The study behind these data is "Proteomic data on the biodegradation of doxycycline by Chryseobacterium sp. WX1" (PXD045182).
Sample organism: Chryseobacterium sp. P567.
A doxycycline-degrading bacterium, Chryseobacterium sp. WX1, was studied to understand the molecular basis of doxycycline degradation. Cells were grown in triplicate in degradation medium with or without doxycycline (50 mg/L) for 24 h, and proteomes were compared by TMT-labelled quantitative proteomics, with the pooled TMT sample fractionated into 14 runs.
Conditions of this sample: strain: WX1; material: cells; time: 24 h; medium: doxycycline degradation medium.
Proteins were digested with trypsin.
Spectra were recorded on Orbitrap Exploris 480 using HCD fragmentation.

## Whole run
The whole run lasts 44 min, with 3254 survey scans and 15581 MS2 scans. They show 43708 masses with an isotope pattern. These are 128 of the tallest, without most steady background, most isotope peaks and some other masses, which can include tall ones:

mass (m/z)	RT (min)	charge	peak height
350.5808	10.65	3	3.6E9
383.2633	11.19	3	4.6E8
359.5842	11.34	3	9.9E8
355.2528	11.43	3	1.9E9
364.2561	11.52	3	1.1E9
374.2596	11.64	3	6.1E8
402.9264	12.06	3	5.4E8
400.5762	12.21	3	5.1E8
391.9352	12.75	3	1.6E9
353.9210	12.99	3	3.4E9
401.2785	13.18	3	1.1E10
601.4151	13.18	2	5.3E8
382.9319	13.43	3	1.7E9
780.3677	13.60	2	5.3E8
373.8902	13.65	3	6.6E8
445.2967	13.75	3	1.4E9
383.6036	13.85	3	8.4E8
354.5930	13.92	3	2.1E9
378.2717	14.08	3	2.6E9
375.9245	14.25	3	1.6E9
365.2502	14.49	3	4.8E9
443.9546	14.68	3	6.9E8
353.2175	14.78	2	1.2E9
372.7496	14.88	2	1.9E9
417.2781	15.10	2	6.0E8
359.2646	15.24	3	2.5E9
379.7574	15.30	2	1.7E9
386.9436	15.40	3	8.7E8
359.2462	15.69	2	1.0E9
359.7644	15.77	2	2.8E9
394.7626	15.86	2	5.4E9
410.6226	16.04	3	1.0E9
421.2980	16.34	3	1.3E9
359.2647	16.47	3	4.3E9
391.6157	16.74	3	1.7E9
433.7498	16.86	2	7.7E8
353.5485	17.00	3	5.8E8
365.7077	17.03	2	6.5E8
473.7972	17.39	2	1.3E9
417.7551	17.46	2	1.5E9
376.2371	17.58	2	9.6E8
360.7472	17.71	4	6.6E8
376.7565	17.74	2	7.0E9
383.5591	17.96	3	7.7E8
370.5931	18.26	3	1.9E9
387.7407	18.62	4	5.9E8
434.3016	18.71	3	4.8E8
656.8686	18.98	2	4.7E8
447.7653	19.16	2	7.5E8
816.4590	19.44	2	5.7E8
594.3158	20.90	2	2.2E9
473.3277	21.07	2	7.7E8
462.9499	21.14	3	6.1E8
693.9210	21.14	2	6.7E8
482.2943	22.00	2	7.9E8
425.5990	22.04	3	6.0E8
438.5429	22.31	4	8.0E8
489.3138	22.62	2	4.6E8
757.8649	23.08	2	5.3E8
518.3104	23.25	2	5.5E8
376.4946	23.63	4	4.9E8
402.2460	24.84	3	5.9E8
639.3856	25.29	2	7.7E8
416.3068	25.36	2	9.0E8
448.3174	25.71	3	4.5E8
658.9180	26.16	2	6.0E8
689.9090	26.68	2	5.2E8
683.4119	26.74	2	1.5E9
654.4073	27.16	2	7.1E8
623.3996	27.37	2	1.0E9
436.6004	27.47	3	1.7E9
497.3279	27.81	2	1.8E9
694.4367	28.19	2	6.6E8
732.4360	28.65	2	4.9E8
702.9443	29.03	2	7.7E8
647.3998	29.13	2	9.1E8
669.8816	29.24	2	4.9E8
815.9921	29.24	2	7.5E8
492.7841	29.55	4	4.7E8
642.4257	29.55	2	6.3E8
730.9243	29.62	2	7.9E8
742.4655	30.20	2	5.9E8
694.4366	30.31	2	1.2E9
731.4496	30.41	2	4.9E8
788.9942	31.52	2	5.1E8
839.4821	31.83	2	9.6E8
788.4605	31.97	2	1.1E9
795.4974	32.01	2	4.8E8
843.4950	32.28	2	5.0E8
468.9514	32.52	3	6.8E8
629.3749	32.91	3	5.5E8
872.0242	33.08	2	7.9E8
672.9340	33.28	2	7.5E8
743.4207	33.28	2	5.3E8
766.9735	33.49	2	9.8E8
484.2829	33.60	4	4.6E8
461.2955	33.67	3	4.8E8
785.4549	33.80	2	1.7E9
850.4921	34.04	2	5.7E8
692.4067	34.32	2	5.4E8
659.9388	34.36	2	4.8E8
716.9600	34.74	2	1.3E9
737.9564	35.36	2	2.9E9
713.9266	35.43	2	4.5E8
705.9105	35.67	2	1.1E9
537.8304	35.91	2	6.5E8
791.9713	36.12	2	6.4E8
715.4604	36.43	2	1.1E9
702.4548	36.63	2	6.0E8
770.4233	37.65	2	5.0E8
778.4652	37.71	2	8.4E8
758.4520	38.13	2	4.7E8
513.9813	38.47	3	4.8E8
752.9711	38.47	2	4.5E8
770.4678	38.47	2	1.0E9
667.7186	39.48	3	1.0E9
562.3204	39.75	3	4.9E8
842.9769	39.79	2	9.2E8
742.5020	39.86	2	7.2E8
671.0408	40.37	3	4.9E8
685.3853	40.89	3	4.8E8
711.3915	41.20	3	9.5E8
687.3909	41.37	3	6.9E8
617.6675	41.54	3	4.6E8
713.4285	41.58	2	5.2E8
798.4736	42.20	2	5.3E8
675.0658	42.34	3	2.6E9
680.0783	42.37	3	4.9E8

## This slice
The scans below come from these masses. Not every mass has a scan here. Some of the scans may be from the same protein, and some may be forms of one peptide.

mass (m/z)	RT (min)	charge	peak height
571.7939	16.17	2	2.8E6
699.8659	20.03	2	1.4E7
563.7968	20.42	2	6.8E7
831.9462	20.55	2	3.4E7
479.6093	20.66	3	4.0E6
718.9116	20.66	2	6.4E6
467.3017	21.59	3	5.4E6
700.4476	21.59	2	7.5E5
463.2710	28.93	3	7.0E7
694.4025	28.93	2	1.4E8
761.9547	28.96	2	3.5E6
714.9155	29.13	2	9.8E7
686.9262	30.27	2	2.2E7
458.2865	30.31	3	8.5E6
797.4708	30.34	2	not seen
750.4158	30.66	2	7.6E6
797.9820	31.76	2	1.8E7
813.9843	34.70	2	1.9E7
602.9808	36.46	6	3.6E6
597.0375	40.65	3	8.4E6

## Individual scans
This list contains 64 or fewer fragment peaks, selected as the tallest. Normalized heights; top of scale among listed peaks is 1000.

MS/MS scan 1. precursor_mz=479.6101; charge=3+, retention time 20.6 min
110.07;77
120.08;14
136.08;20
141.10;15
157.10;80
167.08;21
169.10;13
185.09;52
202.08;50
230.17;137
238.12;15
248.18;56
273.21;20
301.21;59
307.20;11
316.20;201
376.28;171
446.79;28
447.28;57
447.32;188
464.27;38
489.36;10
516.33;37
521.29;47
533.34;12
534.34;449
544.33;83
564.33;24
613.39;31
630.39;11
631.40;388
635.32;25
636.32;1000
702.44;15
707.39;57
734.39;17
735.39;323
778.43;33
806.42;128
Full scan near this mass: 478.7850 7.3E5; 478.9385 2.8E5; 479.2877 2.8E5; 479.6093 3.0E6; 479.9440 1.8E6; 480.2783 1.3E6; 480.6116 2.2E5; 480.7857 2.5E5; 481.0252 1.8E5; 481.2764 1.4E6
Putative IDs:
1) [TMT6plex]-AYGDVAPSAK[TMT6plex]	confident, 99%
From: Adenylosuccinate lyase (EU348_03110, A0A411DIM8, Chryseobacterium indologenes)
Fragment assignments: Y immonium (136.08), internal-AP-CO (141.10), internal-PS-CO (157.10), internal-PS-H2O (167.08), internal-AP (169.10), internal-PS (185.09), whole tag (230.17), a1 (273.21), b1 (301.21), y4-H2O²⁺ (307.20), y4²⁺ (316.20), y1 (376.28), b2 (464.27), y3-H2O (516.33), b3 (521.29), y3 (534.34), y4-H2O (613.39), y4 (631.40), b4 (636.32), y5 (702.44), a5 (707.39), b5 (735.39), a6 (778.43), b6 (806.42)

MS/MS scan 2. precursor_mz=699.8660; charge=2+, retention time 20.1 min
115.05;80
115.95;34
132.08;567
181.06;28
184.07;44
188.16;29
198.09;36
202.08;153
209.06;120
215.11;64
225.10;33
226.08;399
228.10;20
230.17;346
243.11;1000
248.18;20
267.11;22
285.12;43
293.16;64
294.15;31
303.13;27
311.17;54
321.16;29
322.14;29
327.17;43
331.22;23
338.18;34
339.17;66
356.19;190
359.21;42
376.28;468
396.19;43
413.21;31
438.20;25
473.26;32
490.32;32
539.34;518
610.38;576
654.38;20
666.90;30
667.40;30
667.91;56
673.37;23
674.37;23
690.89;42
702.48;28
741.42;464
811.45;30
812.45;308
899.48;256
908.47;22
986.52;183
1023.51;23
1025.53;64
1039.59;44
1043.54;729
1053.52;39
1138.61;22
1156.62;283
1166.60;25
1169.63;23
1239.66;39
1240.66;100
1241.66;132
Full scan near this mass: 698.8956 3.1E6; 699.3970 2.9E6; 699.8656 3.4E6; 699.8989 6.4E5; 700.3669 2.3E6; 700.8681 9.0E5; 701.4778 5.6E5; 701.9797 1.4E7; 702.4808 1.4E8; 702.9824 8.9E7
Putative IDs:
1) NQIGSSAMAYK[TMT6plex]	confident, 99%
From: Adenylosuccinate lyase (EU348_03110, A0A411DIM8, Chryseobacterium indologenes)
Fragment assignments: a2 (215.11), b2-H2O (225.10), b2-NH3 (226.08), whole tag (230.17), b2 (243.11), internal-GSSA (303.13), b3-H2O (338.18), b3-NH3 (339.17), b3 (356.19), y1 (376.28), b4-NH3 (396.19), b4 (413.21), y2 (539.34), y3 (610.38), y4 (741.42), y5 (812.45), y6 (899.48), y7 (986.52), y8-H2O (1025.53), y8 (1043.54), y9-H2O (1138.61), y9 (1156.62)

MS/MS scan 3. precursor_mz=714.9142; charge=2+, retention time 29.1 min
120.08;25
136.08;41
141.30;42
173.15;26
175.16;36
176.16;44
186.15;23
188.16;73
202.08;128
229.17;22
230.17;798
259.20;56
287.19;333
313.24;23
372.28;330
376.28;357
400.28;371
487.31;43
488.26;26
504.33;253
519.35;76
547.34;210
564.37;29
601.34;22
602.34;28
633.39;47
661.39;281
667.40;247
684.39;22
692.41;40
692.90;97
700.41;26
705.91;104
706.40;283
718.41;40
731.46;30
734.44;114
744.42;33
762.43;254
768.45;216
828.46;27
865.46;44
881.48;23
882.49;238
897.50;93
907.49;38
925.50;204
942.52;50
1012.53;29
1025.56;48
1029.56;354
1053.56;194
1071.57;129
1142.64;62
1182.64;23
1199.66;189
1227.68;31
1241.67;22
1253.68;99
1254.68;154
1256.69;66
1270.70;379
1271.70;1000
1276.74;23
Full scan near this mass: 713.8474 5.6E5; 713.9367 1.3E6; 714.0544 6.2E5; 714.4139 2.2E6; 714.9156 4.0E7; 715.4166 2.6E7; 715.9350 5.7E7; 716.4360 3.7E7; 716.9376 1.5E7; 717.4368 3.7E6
Putative IDs:
1) [TMT6plex]-GIFNTYQK[TMT6plex]	confident, 99%
From: a variant or close relative of Fumarate hydratase class I (EU348_13525, A0A411DP99, Chryseobacterium indologenes)
Fragment assignments: F immonium (120.08), Y immonium (136.08), whole tag (230.17), a1 (259.20), b1 (287.19), a2 (372.28), y1 (376.28), b2 (400.28), y2-NH3 (487.31), y2 (504.33), a3 (519.35), b3 (547.34), a4 (633.39), b4 (661.39), y3 (667.40), precursor-H2O²⁺ (705.91), precursor-NH3²⁺ (706.40), a5 (734.44), b5-H2O (744.42), b5 (762.43), y4 (768.45), y5-NH3 (865.46), y5 (882.49), a6 (897.50), b6-H2O (907.49), b6 (925.50), y6-NH3 (1012.53), a7 (1025.56), y6 (1029.56), b7 (1053.56), y7 (1142.64)

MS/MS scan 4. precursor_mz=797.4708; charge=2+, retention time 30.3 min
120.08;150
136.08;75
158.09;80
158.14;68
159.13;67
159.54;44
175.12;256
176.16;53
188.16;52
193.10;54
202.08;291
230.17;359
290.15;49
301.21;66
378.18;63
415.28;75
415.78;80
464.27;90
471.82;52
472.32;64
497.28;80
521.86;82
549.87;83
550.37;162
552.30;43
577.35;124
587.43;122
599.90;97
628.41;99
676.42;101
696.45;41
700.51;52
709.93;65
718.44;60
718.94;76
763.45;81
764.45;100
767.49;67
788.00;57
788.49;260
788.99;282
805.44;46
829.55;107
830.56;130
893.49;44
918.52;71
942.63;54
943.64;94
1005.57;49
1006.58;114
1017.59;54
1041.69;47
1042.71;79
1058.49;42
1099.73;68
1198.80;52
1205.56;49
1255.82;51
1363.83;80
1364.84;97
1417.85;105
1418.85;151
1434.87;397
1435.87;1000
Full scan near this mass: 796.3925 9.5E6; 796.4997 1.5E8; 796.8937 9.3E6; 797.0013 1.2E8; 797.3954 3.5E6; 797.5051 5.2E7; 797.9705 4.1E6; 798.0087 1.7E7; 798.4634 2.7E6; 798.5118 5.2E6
Putative IDs:
1) [TMT6plex]-AYLVINNSNK[TMT6plex]	probable, 90%
From: Uncharacterized protein (EU348_04485, A0A411DJB3, Chryseobacterium indologenes)
Fragment assignments: Y immonium (136.08), whole tag (230.17), b1 (301.21), b2 (464.27), b3 (577.35), b4 (676.42), y5 (805.44), y6 (918.52), b7 (1017.59)

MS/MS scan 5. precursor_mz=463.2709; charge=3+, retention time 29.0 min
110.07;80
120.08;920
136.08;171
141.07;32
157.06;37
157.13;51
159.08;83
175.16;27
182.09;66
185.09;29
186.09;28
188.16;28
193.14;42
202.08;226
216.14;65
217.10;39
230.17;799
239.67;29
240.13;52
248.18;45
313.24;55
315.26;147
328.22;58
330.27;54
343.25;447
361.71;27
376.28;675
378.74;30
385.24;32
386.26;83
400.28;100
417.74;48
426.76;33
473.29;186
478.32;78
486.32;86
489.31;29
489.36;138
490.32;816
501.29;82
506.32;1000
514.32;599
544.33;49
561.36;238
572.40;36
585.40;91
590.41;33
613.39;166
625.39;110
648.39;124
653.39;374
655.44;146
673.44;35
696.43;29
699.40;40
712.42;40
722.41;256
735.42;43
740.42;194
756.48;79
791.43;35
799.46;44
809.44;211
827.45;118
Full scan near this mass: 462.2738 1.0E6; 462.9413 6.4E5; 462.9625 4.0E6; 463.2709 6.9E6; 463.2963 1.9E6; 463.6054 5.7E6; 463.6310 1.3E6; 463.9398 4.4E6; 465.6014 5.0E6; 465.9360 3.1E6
Putative IDs:
1) [TMT6plex]-IYFSSANK[TMT6plex]	confident, 98%
From: Uncharacterized protein (EU348_04485, A0A411DJB3, Chryseobacterium indologenes)
Fragment assignments: F immonium (120.08), Y immonium (136.08), internal-SA-H2O (141.07), internal-SA (159.08), internal-AN (186.09), whole tag (230.17), a1 (315.26), b1 (343.25), y1 (376.28), y2-NH3 (473.29), a2 (478.32), y2 (490.32), b2 (506.32), y3-NH3 (544.33), y3 (561.36), a3 (625.39), y4 (648.39), b3 (653.39), b4-H2O (722.41), y5 (735.42), b4 (740.42), a5 (799.46), b5-H2O (809.44), b5 (827.45)

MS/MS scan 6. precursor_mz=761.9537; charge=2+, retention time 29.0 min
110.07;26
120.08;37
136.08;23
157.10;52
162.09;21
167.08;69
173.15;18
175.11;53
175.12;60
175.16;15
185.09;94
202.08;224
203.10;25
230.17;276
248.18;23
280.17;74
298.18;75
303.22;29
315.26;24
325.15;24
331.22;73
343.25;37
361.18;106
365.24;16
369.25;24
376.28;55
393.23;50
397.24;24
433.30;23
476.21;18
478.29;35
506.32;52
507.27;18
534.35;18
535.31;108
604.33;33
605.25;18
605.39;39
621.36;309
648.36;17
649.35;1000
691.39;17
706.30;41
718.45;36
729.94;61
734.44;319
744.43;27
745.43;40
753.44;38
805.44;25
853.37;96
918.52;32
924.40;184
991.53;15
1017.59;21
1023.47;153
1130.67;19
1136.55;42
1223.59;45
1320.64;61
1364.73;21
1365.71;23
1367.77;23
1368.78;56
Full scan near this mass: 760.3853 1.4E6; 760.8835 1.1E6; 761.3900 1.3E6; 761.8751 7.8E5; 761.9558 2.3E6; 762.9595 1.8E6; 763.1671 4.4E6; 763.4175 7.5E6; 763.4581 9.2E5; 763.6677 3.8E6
Against scan 4, the neutral mass is about 71.03 Da lighter. Recurring here: that scan's y5 and y6. Moved by the same mass: that scan's b2 to 393.23 (b1 here), b3 to 506.32 (b2 here), b4 to 605.39 (b3 here).
Putative IDs:
1) [TMT6plex]-YLVINNSNK[TMT6plex]	probable, 90%
From: Uncharacterized protein (EU348_04485, A0A411DJB3, Chryseobacterium indologenes)
Fragment assignments: Y immonium (136.08), whole tag (230.17), a1 (365.24), y1 (376.28), b1 (393.23), b2 (506.32), b3 (605.39), y4 (691.39), precursor-NH3²⁺ (753.44), y5 (805.44), y6 (918.52), y7 (1017.59), y8 (1130.67)

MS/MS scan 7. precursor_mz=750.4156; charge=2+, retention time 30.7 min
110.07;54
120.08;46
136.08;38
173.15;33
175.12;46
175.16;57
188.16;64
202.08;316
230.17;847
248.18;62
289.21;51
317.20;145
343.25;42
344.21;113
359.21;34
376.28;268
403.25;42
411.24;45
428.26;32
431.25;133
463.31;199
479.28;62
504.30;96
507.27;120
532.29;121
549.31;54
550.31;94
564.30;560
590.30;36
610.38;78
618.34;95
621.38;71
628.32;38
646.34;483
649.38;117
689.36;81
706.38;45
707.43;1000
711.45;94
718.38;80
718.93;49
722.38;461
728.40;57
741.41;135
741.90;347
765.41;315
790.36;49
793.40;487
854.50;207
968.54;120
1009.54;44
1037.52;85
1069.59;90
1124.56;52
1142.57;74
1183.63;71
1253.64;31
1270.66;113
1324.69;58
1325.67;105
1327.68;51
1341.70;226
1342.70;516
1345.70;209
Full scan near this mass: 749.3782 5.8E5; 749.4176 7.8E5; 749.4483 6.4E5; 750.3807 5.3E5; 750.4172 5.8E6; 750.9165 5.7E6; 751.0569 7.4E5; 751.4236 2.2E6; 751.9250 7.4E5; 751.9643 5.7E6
Putative IDs:
1) [TMT6plex]-SNTNFPFSK[TMT6plex]	confident, 99%
From: T9SS type B sorting domain-containing protein (EU348_08515, A0A411DLG8, Chryseobacterium indologenes)
Fragment assignments: F immonium (120.08), whole tag (230.17), a1 (289.21), b1 (317.20), y1 (376.28), a2 (403.25), b2 (431.25), y2 (463.31), a3 (504.30), b3 (532.29), y3 (610.38), a4 (618.34), b4-H2O (628.32), b4 (646.34), y4 (707.43), precursor-H2O²⁺ (741.41), precursor-NH3²⁺ (741.90), a5 (765.41), b5 (793.40), y5 (854.50), y6 (968.54), a7 (1009.54), b7 (1037.52), y7 (1069.59), b8 (1124.56), y8 (1183.63)

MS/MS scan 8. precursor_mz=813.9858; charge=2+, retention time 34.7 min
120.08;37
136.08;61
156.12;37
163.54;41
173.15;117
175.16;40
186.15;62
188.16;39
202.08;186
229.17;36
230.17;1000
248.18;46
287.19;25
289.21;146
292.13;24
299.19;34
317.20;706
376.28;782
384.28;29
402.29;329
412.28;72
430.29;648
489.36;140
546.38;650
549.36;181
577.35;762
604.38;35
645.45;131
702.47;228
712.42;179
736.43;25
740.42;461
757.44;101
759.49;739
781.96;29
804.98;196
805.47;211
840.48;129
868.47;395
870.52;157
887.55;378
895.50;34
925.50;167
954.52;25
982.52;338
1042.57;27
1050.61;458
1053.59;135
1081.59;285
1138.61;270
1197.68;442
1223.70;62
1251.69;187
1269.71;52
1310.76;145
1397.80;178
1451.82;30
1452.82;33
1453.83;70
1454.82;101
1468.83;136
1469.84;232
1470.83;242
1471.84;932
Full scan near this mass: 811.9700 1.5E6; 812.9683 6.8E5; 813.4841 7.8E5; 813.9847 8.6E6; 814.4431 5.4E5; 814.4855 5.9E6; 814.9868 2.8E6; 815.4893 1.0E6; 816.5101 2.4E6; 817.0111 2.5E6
Putative IDs:
1) [TMT6plex]-SIFYQGGVGIK[TMT6plex]	confident, 99%
From: OmpA family protein (EU348_05915, A0A411DK75, Chryseobacterium indologenes)
Fragment assignments: F immonium (120.08), Y immonium (136.08), whole tag (230.17), a1 (289.21), internal-YQ (292.13), b1 (317.20), y1 (376.28), a2 (402.29), b2-H2O (412.28), b2 (430.29), y2 (489.36), y3 (546.38), a3 (549.36), b3 (577.35), y4 (645.45), y5 (702.47), a4 (712.42), b4 (740.42), y6 (759.49), precursor-H2O²⁺ (804.98), precursor-NH3²⁺ (805.47), a5 (840.48), b5 (868.47), y7-NH3 (870.52), y7 (887.55), b6 (925.50), a7 (954.52), b7 (982.52), y8 (1050.61), a8 (1053.59), b8 (1081.59), b9 (1138.61), y9 (1197.68), a10 (1223.70), b10 (1251.69), y10 (1310.76)

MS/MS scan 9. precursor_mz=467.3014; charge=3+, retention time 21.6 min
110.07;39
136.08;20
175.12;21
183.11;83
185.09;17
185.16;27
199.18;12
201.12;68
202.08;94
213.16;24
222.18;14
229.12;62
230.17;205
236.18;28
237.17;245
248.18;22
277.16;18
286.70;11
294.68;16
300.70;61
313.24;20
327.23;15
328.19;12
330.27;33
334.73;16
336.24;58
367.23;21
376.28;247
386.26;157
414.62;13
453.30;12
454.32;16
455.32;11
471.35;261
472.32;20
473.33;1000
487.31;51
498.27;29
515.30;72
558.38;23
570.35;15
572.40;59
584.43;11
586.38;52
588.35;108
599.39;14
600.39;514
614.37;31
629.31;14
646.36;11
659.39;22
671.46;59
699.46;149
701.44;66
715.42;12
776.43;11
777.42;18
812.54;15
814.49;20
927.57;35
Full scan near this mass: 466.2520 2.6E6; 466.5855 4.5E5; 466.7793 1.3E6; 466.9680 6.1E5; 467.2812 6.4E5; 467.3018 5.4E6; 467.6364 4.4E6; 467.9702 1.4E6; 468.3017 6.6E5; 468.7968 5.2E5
Putative IDs:
1) LK[TMT6plex]EVLDPK[TMT6plex]	confident, 99%
From: Adenylosuccinate lyase (EU348_03110, A0A411DIM8, Chryseobacterium indologenes)
Fragment assignments: internal-VL-CO (185.16), internal-EV-CO (201.12), internal-VL (213.16), internal-EV (229.12), whole tag (230.17), b2²⁺ (236.18), y2²⁺ (237.17), y3²⁺ (294.68), b3²⁺ (300.70), internal-VLD (328.19), y1 (376.28), b2-NH3 (454.32), y2-H2O (455.32), b2 (471.35), y2 (473.33), internal-K[TMT6plex]E (487.31), y3-H2O (570.35), a3 (572.40), internal-K[TMT6plex]EV (586.38), y3 (588.35), b3 (600.39), a4 (671.46), b4 (699.46), y4 (701.44), b5 (812.54), b6 (927.57)

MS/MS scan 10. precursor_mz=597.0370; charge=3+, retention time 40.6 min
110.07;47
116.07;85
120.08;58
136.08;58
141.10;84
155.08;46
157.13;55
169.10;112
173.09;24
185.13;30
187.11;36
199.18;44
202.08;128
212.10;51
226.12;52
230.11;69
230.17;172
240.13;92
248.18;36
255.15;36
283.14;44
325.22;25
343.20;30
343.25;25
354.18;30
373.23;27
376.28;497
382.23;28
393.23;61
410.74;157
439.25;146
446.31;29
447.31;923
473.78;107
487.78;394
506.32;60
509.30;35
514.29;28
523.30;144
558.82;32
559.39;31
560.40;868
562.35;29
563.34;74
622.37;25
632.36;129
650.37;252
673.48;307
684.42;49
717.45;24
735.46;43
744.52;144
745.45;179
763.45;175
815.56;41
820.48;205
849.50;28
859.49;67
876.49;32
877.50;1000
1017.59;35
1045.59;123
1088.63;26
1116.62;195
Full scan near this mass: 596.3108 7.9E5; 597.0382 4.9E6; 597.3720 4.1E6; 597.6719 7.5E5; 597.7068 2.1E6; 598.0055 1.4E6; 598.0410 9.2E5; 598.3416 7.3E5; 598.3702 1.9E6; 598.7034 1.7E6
Putative IDs:
1) [TMT6plex]-YLGSIGGPAAILAK[TMT6plex]	confident, 99%
From: Fumarate hydratase class I (EU348_13525, A0A411DP99, Chryseobacterium indologenes)
Fragment assignments: Y immonium (136.08), internal-PA-CO (141.10), internal-GP (155.08), internal-AI-CO (157.13), internal-PA (169.10), internal-AI (185.13), internal-GGP (212.10), internal-GPA (226.12), whole tag (230.17), internal-PAA (240.13), internal-GGPA (283.14), y1 (376.28), b1 (393.23), y2 (447.31), b2 (506.32), y3 (560.40), b3 (563.34), a4 (622.37), b4-H2O (632.36), b4 (650.37), y4 (673.48), a5 (735.46), y5 (744.52), b5-H2O (745.45), b5 (763.45), y6 (815.56), b6 (820.48), a7 (849.50), b7-H2O (859.49), b7 (877.50), a9 (1017.59), b9 (1045.59), a10 (1088.63), b10 (1116.62)

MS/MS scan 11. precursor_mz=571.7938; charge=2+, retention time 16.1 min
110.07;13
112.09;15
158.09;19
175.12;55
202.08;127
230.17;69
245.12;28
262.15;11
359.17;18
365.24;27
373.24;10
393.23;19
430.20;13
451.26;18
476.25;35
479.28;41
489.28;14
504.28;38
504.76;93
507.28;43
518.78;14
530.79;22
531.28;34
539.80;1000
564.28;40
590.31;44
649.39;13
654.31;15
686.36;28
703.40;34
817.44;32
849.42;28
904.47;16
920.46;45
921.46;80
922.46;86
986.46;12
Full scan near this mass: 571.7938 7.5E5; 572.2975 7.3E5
Putative IDs:
1) [TMT6plex]-YNM[Oxidation]LNSR	probable, 90%
From: OmpA family protein (EU348_05915, A0A411DK75, Chryseobacterium indologenes)
Fragment assignments: R-NH3 immonium (112.09), y1-NH3 (158.09), y1 (175.12), whole tag (230.17), y2-NH3 (245.12), y2 (262.15), y3-NH3 (359.17), a1 (365.24), b1 (393.23), a2 (479.28), y4 (489.28), b2 (507.28), precursor-CH4SO²⁺ (539.80), b3-CH4SO (590.31), b3 (654.31), y6-CH4SO (686.36), b4-CH4SO (703.40), b5-CH4SO (817.44), b6-CH4SO (904.47)

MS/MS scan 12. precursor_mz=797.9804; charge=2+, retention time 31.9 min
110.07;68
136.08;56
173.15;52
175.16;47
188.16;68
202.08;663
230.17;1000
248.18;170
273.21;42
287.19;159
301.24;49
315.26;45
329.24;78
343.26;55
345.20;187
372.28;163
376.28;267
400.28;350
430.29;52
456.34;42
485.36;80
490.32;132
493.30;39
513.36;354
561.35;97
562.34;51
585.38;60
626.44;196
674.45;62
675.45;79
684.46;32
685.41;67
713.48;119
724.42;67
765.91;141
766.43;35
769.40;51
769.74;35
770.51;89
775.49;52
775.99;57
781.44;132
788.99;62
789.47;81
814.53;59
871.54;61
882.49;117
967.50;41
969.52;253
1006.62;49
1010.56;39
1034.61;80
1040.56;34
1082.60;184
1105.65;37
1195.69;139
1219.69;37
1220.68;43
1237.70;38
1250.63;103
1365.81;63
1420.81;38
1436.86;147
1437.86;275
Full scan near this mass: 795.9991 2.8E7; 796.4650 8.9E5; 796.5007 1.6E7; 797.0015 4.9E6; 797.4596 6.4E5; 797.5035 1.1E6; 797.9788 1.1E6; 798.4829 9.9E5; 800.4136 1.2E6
Putative IDs:
1) [TMT6plex]-GIILSTGYANK[TMT6plex]	confident, 99%
From: T9SS type B sorting domain-containing protein (EU348_08515, A0A411DLG8, Chryseobacterium indologenes)
Fragment assignments: Y immonium (136.08), whole tag (230.17), b1 (287.19), a2 (372.28), y1 (376.28), b2 (400.28), a3 (485.36), y2 (490.32), b3 (513.36), y3 (561.35), b4 (626.44), b5 (713.48), y4 (724.42), y5 (781.44), precursor-NH3²⁺ (789.47), b6 (814.53), b7 (871.54), y6 (882.49), y7 (969.52), a8 (1006.62), b8 (1034.61), y8 (1082.60), b9 (1105.65), y9 (1195.69), b10 (1219.69)

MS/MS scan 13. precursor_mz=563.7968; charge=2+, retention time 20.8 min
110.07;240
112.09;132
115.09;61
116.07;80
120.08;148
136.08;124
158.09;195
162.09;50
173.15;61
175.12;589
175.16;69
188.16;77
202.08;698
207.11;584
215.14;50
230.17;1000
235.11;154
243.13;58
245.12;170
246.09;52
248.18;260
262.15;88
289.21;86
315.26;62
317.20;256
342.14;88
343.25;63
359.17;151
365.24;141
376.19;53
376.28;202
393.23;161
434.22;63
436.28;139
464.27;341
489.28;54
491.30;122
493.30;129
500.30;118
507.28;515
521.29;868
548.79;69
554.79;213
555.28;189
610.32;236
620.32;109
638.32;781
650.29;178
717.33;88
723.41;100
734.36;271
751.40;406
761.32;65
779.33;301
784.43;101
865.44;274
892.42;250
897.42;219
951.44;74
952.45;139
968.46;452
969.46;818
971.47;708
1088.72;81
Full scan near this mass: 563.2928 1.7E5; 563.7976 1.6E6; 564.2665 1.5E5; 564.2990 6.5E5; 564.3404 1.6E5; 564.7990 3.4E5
Relative to scan 11, this peptide measures about 15.99 Da lighter. Shared peaks include that scan's b1, b2, y1, y2 and y4. Shifted by that mass: scan 11's b3 to 638.32.
Putative IDs:
1) [TMT6plex]-YNMLNSR	confident, 99%
From: OmpA family protein (EU348_05915, A0A411DK75, Chryseobacterium indologenes)
Fragment assignments: R-NH3 immonium (112.09), Y immonium (136.08), y1-NH3 (158.09), y1 (175.12), whole tag (230.17), y2-NH3 (245.12), y2 (262.15), y3-NH3 (359.17), a1 (365.24), y3 (376.19), b1 (393.23), y4 (489.28), b2 (507.28), precursor-H2O²⁺ (554.79), precursor-NH3²⁺ (555.28), a3 (610.32), y5 (620.32), b3 (638.32), y6-NH3 (717.33), a4 (723.41), y6 (734.36), b4 (751.40), b5 (865.44)

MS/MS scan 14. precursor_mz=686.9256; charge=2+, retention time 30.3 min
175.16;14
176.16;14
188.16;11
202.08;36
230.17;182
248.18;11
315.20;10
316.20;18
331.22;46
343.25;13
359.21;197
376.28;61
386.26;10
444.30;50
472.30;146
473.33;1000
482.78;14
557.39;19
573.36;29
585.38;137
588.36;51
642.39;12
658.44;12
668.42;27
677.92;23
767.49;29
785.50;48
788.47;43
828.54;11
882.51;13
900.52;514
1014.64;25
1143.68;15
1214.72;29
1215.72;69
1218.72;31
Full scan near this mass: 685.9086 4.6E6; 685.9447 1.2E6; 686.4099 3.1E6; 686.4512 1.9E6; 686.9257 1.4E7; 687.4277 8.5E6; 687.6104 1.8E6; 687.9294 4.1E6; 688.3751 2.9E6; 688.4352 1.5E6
Putative IDs:
1) [TMT6plex]-EILTVDPK[TMT6plex]	confident, 98%
From: Fumarate hydratase class I (EU348_13525, A0A411DP99, Chryseobacterium indologenes)
Fragment assignments: whole tag (230.17), a1 (331.22), b1 (359.21), y1 (376.28), a2 (444.30), b2 (472.30), y2 (473.33), a3 (557.39), b3 (585.38), y3 (588.36), b4-H2O (668.42), precursor-H2O²⁺ (677.92), b5-H2O (767.49), b5 (785.50), y5 (788.47), b6-H2O (882.51), b6 (900.52), y7 (1014.64)

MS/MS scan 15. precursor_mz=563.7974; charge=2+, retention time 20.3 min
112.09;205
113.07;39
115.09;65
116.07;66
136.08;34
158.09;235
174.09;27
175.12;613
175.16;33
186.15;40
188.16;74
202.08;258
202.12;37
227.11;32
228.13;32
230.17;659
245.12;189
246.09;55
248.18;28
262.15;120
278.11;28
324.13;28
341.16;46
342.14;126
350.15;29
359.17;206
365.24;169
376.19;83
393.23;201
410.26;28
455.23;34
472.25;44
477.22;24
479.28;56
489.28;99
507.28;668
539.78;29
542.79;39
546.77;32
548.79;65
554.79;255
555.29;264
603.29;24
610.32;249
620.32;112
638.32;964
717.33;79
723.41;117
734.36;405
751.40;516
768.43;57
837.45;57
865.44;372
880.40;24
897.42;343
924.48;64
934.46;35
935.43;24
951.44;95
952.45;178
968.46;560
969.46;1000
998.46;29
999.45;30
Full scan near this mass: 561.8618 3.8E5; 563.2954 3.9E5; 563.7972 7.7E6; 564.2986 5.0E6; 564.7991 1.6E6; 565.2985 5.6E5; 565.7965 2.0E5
Same precursor as scan 13. Shared peaks include scan 13's b4, b5, y1, y2, y3, y4, y5 and y6.
Putative IDs:
1) [TMT6plex]-YNMLNSR	confident, 99%
From: OmpA family protein (EU348_05915, A0A411DK75, Chryseobacterium indologenes)
Fragment assignments: R-NH3 immonium (112.09), Y immonium (136.08), y1-NH3 (158.09), y1 (175.12), internal-LN (228.13), whole tag (230.17), y2-NH3 (245.12), internal-NM (246.09), y2 (262.15), y3-NH3 (359.17), a1 (365.24), y3 (376.19), b1 (393.23), y4-NH3 (472.25), a2 (479.28), y4 (489.28), b2 (507.28), precursor-H2O²⁺ (554.79), precursor-NH3²⁺ (555.29), y5-NH3 (603.29), a3 (610.32), y5 (620.32), b3 (638.32), y6-NH3 (717.33), a4 (723.41), y6 (734.36), b4 (751.40), a5 (837.45), b5 (865.44), b6-H2O (934.46)

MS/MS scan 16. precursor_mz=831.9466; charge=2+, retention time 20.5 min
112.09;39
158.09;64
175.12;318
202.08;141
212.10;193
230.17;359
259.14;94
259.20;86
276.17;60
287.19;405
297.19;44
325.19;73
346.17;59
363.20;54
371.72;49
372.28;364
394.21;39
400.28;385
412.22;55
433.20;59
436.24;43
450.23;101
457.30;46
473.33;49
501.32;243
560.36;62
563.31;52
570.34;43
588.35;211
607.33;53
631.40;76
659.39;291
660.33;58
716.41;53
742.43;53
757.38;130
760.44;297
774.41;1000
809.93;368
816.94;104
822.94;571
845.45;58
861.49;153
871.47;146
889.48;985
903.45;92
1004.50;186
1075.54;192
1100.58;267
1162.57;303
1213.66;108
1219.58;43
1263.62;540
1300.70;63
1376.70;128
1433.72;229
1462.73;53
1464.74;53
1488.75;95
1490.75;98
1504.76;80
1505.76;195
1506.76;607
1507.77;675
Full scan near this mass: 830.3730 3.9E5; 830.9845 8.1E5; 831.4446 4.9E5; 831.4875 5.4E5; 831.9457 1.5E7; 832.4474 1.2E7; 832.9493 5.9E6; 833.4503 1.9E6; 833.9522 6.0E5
Putative IDs:
1) [TMT6plex]-GITSATEPNISSTR	confident, 99%
From: Linear amide C-N hydrolase (EU348_04590, A0A411DJC6, Chryseobacterium indologenes)
Fragment assignments: R-NH3 immonium (112.09), y1-NH3 (158.09), y1 (175.12), internal-PN (212.10), whole tag (230.17), y2-NH3 (259.14), a1 (259.20), y2 (276.17), b1 (287.19), internal-PNI (325.19), y3-NH3 (346.17), y3 (363.20), a2 (372.28), b2 (400.28), internal-PNIS (412.22), y4-NH3 (433.20), y4 (450.23), a3 (473.33), b3 (501.32), a4 (560.36), y5 (563.31), b4-H2O (570.34), b4 (588.35), a5 (631.40), b5 (659.39), y6-NH3 (660.33), b6-H2O (742.43), y7-NH3 (757.38), b6 (760.44), y7 (774.41), precursor-H2O²⁺ (822.94), a7 (861.49), b7-H2O (871.47), b7 (889.48), y8 (903.45), y9 (1004.50), y10 (1075.54), b9 (1100.58), y11 (1162.57), b10 (1213.66), y12 (1263.62), b11 (1300.70), y13 (1376.70)

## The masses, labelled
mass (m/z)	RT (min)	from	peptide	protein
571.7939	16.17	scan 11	[TMT6plex]-YNM[Oxidation]LNSR	OmpA family protein (A0A411DK75)
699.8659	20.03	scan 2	NQIGSSAMAYK[TMT6plex]	Adenylosuccinate lyase (A0A411DIM8)
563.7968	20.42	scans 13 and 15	[TMT6plex]-YNMLNSR	OmpA family protein (A0A411DK75)
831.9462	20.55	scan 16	[TMT6plex]-GITSATEPNISSTR	Linear amide C-N hydrolase (A0A411DJC6)
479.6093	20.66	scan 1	[TMT6plex]-AYGDVAPSAK[TMT6plex]	Adenylosuccinate lyase (A0A411DIM8)
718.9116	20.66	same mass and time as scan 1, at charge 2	[TMT6plex]-AYGDVAPSAK[TMT6plex]	Adenylosuccinate lyase (A0A411DIM8)
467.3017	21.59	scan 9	LK[TMT6plex]EVLDPK[TMT6plex]	Adenylosuccinate lyase (A0A411DIM8)
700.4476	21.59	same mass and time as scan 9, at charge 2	LK[TMT6plex]EVLDPK[TMT6plex]	Adenylosuccinate lyase (A0A411DIM8)
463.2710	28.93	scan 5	[TMT6plex]-IYFSSANK[TMT6plex]	Uncharacterized protein (A0A411DJB3)
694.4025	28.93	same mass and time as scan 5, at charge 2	[TMT6plex]-IYFSSANK[TMT6plex]	Uncharacterized protein (A0A411DJB3)
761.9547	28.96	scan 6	[TMT6plex]-YLVINNSNK[TMT6plex]	Uncharacterized protein (A0A411DJB3)
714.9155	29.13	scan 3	[TMT6plex]-GIFNTYQK[TMT6plex]	a variant or close relative of Fumarate hydratase class I (A0A411DP99)
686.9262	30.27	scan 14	[TMT6plex]-EILTVDPK[TMT6plex]	Fumarate hydratase class I (A0A411DP99)
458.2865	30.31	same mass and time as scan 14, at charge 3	[TMT6plex]-EILTVDPK[TMT6plex]	Fumarate hydratase class I (A0A411DP99)
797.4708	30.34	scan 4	[TMT6plex]-AYLVINNSNK[TMT6plex]	Uncharacterized protein (A0A411DJB3)
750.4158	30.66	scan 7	[TMT6plex]-SNTNFPFSK[TMT6plex]	T9SS type B sorting domain-containing protein (A0A411DLG8)
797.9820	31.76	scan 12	[TMT6plex]-GIILSTGYANK[TMT6plex]	T9SS type B sorting domain-containing protein (A0A411DLG8)
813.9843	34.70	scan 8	[TMT6plex]-SIFYQGGVGIK[TMT6plex]	OmpA family protein (A0A411DK75)
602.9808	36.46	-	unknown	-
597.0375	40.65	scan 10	[TMT6plex]-YLGSIGGPAAILAK[TMT6plex]	Fumarate hydratase class I (A0A411DP99)

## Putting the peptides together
- Scans 1, 2 and 9: 3 peptides of Adenylosuccinate lyase (EU348_03110, A0A411DIM8, Chryseobacterium indologenes). These scans cover residues 85-94, 276-286 and 431-438 of its 475 residues.
- Scans 3, 10 and 14: 3 peptides of Fumarate hydratase class I (EU348_13525, A0A411DP99, Chryseobacterium indologenes) or of its close relatives.
- Scans 4, 5 and 6: 3 peptides of Uncharacterized protein (EU348_04485, A0A411DJB3, Chryseobacterium indologenes). These scans cover residues 93-102 and 264-271 of its 352 residues.
- Scans 7 and 12: 2 peptides of T9SS type B sorting domain-containing protein (EU348_08515, A0A411DLG8, Chryseobacterium indologenes). These scans cover residues 105-124 of its 1194 residues.
- Scans 8, 11, 13 and 15: 2 peptides of OmpA family protein (EU348_05915, A0A411DK75, Chryseobacterium indologenes). These scans cover residues 201-211 and 254-260 of its 371 residues.